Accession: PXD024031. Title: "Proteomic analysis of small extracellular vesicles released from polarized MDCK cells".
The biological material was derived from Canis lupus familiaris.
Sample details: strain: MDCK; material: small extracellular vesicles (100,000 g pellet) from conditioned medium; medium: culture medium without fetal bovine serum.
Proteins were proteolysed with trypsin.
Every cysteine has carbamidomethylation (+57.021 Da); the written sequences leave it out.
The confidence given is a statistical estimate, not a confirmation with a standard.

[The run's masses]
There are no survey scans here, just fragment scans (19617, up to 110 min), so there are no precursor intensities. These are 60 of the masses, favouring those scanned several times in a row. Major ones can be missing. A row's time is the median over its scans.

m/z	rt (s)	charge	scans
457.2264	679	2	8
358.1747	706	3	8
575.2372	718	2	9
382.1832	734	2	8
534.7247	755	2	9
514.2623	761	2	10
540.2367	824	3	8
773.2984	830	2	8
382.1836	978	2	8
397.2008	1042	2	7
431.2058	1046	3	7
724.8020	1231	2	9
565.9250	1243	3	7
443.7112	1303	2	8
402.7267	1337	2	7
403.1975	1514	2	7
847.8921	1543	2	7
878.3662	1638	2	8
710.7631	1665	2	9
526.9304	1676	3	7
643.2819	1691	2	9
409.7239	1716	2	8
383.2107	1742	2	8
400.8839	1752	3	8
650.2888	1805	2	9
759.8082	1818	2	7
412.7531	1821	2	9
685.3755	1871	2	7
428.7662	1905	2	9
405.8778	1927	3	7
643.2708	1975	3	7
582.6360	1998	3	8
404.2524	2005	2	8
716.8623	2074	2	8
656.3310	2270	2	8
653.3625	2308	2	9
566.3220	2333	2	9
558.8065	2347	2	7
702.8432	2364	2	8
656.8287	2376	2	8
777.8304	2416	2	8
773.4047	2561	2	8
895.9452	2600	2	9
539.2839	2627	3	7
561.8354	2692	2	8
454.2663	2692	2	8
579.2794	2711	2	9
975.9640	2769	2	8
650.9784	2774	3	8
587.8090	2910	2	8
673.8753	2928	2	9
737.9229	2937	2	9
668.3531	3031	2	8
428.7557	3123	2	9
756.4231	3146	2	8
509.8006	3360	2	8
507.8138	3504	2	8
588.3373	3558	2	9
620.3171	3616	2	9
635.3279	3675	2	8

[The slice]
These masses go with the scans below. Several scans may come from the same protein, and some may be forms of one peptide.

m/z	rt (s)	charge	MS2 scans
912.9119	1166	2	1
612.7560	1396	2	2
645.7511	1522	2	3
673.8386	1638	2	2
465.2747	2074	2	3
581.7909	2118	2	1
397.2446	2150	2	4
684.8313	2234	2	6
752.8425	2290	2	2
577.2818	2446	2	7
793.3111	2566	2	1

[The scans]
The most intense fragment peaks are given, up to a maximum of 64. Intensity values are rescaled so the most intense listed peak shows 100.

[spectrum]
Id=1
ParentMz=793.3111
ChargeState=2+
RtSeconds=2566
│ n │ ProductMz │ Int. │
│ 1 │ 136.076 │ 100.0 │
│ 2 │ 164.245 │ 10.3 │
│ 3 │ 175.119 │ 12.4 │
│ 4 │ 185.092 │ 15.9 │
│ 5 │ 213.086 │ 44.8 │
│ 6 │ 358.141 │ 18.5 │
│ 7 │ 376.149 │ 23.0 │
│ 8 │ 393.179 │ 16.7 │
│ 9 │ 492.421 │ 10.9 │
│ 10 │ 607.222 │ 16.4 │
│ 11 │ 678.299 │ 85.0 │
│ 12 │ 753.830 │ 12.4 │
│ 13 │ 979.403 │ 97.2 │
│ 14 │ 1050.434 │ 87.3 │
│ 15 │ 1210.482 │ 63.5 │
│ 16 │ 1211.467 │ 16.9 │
Annotated peaks: y1 +R (175.12) | y6 (678.30) | y8 +WD (979.40) | y9 +A (1050.43) | y10 +C (1210.48) | b2 +DP (213.09) | b3 +Y (376.15) | b5 +CA (607.22) | b3-H2O (358.14) | a2 (185.09) | Imm-Y (136.08)
Proposed sequence: DPYCAWDGQACSR (high)

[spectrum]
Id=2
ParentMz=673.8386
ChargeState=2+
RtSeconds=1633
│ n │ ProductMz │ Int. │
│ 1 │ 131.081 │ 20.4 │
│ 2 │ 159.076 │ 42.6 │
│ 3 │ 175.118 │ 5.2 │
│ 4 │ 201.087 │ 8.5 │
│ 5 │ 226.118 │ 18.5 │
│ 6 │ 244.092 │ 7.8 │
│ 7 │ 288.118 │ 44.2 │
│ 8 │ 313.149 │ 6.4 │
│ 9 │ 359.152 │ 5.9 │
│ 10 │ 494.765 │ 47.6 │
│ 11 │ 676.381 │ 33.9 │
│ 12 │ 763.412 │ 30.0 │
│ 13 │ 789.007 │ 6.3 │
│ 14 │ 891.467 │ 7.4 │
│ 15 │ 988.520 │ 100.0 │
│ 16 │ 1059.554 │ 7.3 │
Annotated peaks: y1 +R (175.12) | y6 (676.38) | y7 +S (763.41) | y8 +Q (891.47) | y9 +P (988.52) | y9²⁺ (494.77) | y10 +A (1059.55) | b2 +SA (159.08) | b3 +E (288.12) | b4 +A (359.15) | a2 (131.08) | int. AE (201.09) | int. PQ (226.12) | int. PQS (313.15)
Proposed sequence: SAEAPQSPAVYAR (high)

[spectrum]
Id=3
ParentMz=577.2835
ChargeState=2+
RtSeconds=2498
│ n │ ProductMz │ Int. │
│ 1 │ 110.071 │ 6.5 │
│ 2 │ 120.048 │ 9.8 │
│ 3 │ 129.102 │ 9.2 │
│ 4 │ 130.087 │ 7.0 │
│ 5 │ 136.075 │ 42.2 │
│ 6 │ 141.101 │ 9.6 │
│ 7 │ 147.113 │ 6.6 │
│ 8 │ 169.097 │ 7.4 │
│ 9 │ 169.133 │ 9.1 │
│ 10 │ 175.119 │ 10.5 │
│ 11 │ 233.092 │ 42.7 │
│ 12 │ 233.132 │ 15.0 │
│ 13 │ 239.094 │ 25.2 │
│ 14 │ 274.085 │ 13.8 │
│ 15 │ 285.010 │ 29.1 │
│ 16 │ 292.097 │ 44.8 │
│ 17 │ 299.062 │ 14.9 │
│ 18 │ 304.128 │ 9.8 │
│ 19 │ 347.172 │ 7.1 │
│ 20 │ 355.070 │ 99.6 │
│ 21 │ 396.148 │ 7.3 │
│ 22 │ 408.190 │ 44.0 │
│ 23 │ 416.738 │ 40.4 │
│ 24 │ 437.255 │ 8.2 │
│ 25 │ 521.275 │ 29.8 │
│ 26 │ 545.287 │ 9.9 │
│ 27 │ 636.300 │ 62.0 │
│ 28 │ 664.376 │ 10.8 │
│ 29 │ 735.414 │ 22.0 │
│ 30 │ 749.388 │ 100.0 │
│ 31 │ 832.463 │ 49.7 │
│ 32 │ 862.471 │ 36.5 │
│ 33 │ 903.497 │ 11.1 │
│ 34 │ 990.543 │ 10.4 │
Annotated peaks: y1 +K (147.11) | y3 +CT (408.19) | y4 +I (521.28) | y5 +D (636.30) | y6 +L (749.39) | y7 +I (862.47) | b3 +GSM(+15.99) (292.10) | y1-H2O (129.10) | y1-NH3 (130.09) | b3-H2O (274.09) | precursor-CH4SO²⁺ (545.29)
Proposed sequence: GSM(+15.99)ILDICTK (high)

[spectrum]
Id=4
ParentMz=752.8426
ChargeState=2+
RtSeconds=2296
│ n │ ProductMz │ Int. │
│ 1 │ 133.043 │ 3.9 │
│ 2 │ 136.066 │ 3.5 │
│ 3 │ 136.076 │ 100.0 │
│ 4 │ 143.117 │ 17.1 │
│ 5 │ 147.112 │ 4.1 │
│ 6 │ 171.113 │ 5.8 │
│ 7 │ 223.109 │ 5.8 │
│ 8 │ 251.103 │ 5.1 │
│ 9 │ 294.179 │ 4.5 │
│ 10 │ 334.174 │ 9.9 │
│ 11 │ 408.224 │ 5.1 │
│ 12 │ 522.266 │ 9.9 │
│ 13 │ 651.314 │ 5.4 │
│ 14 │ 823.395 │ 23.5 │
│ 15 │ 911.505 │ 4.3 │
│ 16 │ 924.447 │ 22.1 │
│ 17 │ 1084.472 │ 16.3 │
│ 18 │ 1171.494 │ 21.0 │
Annotated peaks: y1 +K (147.11) | y2 +F (294.18) | y3 +N (408.22) | y4 +N (522.27) | y5 +E (651.31) | y7 +AT (823.40) | y8 +T (924.45) | y9 +C (1084.47) | y10 +S (1171.49) | b2 +GL (171.11) | b3 +Y (334.17) | a2 (143.12) | int. YS-CO (223.11) | int. YS (251.10) | Imm-C(cam) (133.04) | Imm-Y (136.08)
Proposed sequence: GLYSCTATENNFK (high)

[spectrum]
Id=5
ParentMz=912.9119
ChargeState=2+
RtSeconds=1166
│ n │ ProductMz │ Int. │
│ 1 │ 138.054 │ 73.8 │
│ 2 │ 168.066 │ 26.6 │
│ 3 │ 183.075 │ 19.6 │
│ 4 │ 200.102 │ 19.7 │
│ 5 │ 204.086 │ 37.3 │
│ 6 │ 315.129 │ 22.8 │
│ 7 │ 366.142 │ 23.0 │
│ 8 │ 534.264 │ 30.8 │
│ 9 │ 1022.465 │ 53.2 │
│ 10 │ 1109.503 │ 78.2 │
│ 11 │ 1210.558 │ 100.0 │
Annotated peaks: y5 (534.26) | y9 (1022.47) | y10 +S (1109.50) | y11 +T (1210.56) | b2 +AQ (200.10) | b3 +D (315.13) | b2-NH3 (183.08)
Proposed sequence: AQDATQTSCSIQSNASR (fairly high)

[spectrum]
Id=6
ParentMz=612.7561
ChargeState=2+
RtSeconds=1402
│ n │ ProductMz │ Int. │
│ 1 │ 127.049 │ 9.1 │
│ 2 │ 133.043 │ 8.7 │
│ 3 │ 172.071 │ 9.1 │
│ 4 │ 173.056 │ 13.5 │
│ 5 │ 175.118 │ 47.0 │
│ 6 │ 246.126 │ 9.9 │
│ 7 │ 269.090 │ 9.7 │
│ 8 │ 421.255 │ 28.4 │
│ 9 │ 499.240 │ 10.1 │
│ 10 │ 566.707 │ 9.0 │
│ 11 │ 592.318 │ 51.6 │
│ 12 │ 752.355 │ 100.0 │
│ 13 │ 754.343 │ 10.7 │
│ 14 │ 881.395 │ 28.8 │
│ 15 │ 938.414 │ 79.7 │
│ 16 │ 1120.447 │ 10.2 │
Annotated peaks: y1 +R (175.12) | y3 +FV (421.26) | y5 +GN (592.32) | y6 +C (752.36) | y7 +E (881.40) | y8 +G (938.41) | b2 +DG (173.06) | b3-H2O (269.09) | int. GN (172.07) | Imm-C(cam) (133.04)
Proposed sequence: DGNGECGNFVR (high)

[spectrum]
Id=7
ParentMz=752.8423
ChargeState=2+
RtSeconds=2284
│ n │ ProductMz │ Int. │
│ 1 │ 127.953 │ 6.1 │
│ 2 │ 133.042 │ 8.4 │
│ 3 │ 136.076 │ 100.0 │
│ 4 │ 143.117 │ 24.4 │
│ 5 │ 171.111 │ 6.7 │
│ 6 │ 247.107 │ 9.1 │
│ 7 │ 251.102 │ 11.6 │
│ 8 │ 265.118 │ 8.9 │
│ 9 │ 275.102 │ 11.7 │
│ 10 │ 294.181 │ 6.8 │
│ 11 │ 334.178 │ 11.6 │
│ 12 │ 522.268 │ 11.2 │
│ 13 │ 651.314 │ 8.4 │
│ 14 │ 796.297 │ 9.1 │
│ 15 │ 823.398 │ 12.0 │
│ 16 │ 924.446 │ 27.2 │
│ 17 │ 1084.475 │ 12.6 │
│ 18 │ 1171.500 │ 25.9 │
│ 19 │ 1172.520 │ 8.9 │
The same precursor as scan 4 and at about the same time. Shared peaks include scan 4's b3, y2, y4, y5, y7, y8, y9 and y10.
Annotated peaks: y2 +FK (294.18) | y4 +NN (522.27) | y5 +E (651.31) | y7 +AT (823.40) | y8 +T (924.45) | y9 +C (1084.48) | y10 +S (1171.50) | b2 +GL (171.11) | b3 +Y (334.18) | a2 (143.12) | int. YS (251.10) | Imm-C(cam) (133.04) | Imm-Y (136.08)
Proposed sequence: GLYSCTATENNFK (high)

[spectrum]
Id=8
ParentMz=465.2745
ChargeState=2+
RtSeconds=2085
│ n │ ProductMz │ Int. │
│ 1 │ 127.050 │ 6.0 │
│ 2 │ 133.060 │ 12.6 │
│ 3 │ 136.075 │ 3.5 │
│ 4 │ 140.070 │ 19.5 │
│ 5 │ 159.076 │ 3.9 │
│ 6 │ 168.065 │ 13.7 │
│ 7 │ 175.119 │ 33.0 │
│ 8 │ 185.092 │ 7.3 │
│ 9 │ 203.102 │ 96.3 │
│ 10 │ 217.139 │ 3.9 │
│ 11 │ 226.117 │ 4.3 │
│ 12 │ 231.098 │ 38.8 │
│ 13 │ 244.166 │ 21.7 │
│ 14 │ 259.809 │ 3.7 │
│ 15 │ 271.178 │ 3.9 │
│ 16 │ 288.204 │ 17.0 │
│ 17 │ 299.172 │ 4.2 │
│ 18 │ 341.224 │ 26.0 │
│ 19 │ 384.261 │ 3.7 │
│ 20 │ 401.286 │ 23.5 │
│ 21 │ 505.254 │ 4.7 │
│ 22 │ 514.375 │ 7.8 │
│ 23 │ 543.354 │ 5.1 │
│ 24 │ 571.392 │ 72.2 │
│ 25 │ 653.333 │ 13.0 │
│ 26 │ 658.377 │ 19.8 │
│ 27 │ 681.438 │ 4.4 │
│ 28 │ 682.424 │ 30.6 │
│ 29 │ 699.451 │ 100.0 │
Annotated peaks: y1 +R (175.12) | y2 +L (288.20) | y3 +L (401.29) | y4 +L (514.38) | y5 +G (571.39) | y6 +Q (699.45) | b2 +TE (231.10) | y2-NH3 (271.18) | y3-NH3 (384.26) | y6-NH3 (682.42) | a2 (203.10) | int. QGL (299.17)
Proposed sequence: TEQGLLLR (high)

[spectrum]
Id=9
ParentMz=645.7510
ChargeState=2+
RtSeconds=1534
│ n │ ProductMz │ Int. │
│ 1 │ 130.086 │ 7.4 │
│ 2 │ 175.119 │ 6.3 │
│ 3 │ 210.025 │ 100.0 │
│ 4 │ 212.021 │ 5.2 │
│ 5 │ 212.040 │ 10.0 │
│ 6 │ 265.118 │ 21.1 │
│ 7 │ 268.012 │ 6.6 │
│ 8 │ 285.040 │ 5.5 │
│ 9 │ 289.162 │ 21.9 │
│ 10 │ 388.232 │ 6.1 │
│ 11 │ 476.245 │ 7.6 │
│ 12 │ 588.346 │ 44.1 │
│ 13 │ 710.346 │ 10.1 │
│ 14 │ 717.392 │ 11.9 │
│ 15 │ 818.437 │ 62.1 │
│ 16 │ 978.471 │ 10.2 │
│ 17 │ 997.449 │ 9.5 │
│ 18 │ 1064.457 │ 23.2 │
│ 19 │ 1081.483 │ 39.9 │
Annotated peaks: -
Proposed sequence: unassigned

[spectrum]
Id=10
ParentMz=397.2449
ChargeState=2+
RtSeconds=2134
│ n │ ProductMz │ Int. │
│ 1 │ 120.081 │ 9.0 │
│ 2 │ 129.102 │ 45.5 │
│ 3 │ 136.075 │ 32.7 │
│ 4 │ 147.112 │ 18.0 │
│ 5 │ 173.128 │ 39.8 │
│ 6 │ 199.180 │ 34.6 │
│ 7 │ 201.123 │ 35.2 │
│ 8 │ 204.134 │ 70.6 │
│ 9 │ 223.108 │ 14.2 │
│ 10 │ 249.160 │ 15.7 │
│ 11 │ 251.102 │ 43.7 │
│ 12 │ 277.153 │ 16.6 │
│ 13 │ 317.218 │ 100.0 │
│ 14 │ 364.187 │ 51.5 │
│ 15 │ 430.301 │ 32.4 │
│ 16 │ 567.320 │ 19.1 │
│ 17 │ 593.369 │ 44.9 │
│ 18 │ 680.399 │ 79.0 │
Annotated peaks: y1 +K (147.11) | y2 +G (204.13) | y3 +I (317.22) | y4 +I (430.30) | y5 +Y (593.37) | y6 +S (680.40) | b2 +IS (201.12) | b3 +Y (364.19) | y1-H2O (129.10) | a2 (173.13) | int. SY-CO (223.11) | int. YI-CO (249.16) | int. SY (251.10) | int. YI (277.15) | Imm-Y (136.08)
Proposed sequence: ISYIIGK (high)

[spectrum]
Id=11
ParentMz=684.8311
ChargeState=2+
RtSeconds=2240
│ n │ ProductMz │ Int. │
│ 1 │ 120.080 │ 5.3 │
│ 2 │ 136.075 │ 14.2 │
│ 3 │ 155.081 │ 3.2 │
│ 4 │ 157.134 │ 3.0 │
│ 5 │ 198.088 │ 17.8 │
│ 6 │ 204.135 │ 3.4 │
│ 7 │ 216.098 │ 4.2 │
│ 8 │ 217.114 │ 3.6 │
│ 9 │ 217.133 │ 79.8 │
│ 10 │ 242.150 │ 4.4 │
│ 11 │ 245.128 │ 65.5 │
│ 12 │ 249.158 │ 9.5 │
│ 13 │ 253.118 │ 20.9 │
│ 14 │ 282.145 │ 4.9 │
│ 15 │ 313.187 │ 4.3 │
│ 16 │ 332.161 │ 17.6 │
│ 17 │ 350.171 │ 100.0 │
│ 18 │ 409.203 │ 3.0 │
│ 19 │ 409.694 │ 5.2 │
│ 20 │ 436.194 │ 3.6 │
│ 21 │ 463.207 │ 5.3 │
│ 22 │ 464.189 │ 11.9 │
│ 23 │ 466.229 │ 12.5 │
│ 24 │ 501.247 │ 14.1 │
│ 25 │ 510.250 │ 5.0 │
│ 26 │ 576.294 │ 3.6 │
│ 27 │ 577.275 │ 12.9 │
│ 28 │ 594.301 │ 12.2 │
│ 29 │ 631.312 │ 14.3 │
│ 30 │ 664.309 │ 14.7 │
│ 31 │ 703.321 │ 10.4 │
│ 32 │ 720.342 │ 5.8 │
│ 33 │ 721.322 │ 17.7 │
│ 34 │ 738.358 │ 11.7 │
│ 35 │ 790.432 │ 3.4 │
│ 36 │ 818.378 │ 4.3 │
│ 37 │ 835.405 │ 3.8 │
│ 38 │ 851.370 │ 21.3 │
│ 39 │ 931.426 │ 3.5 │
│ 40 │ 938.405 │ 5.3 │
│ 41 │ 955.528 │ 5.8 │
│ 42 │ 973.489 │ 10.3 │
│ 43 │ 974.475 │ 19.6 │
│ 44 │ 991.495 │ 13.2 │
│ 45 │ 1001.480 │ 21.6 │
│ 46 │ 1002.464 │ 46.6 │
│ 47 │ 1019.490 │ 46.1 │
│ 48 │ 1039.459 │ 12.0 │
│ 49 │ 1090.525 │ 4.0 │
Annotated peaks: -
Proposed sequence: unidentified

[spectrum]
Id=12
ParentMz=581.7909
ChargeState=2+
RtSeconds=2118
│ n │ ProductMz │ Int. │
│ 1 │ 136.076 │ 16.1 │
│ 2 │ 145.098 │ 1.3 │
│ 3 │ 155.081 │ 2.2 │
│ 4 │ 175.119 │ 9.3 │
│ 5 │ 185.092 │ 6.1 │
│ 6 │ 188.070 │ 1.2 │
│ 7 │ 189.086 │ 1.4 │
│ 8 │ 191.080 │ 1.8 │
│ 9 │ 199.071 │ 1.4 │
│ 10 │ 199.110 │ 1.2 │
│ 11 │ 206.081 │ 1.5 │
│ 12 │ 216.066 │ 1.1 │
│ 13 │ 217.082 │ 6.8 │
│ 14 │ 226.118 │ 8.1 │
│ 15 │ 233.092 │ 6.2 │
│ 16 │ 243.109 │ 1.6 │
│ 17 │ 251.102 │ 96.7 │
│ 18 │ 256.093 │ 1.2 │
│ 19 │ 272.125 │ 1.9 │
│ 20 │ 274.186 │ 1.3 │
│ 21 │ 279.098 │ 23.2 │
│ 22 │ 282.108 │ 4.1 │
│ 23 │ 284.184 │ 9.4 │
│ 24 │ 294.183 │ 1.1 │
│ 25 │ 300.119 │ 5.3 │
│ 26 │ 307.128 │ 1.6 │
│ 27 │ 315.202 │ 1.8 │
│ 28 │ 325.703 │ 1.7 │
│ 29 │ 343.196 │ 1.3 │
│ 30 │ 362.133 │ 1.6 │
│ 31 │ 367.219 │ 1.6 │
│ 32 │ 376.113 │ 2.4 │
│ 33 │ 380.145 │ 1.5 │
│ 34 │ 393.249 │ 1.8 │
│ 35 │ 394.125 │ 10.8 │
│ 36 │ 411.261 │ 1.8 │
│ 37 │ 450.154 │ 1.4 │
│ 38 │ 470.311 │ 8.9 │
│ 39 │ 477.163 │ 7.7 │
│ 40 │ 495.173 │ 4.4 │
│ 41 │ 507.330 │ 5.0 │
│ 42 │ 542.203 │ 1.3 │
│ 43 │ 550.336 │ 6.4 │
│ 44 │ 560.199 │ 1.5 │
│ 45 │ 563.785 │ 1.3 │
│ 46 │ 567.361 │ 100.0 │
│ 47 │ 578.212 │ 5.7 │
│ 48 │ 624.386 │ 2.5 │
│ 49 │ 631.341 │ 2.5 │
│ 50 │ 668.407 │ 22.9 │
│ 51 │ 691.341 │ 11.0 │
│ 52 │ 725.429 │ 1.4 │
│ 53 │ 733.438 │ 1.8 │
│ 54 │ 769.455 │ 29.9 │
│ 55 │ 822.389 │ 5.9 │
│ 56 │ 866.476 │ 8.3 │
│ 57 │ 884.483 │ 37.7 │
Annotated peaks: y1 +R (175.12) | y2 +V (274.19) | y4 +PV (470.31) | y5 +P (567.36) | y5²⁺ (284.18) | y6 +T (668.41) | y7 +T (769.46) | y8 +D (884.48) | b2 +DY (279.10) | b3 +D (394.13) | b4 +T (495.17) | y5-NH3 (550.34) | y6-H2O²⁺ (325.70) | y8-H2O (866.48) | b3-H2O (376.11) | b4-H2O (477.16) | b5-H2O (578.21) | a2 (251.10) | int. DT-CO (189.09) | int. DT-H2O (199.07) | int. DT (217.08) | int. PPV (294.18) | int. YDT-H2O (362.13) | int. YDT (380.15) | int. PPVV (393.25) | Imm-Y (136.08)
Proposed sequence: DYDTTPPVVR (high)

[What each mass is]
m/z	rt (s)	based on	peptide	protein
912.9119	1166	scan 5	AQDATQTSCSIQSNASR	PTGER2
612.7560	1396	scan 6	DGNGECGNFVR	SEMA3F
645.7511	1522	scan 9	no label	-
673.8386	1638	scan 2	SAEAPQSPAVYAR	SEMA3F
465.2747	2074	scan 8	TEQGLLLR	SEMA3F
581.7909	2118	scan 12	DYDTTPPVVR	C3 of Bos taurus, a contaminant
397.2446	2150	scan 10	ISYIIGK	C3 of Bos taurus, a contaminant
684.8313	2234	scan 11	no label	-
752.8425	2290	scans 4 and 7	GLYSCTATENNFK	SEMA3F
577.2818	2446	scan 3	GSM(+15.99)ILDICTK	C3 of Bos taurus, a contaminant
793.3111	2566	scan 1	DPYCAWDGQACSR	SEMA3F

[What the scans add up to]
- Scans 1, 2, 4, 6, 7 and 8: 5 peptides of Semaphorin 3F (SEMA3F, A0A8C0N197). These scans cover residues 110-120, 283-295, 563-575, 659-666 and 674-686 of its 786 residues.
- Scans 3, 10 and 12: 3 peptides of Complement C3 (C3, Q2UVX4, Bos taurus), a common contaminant. These scans cover residues 1244-1253, 1381-1390 and 1616-1622 of its 1661 residues.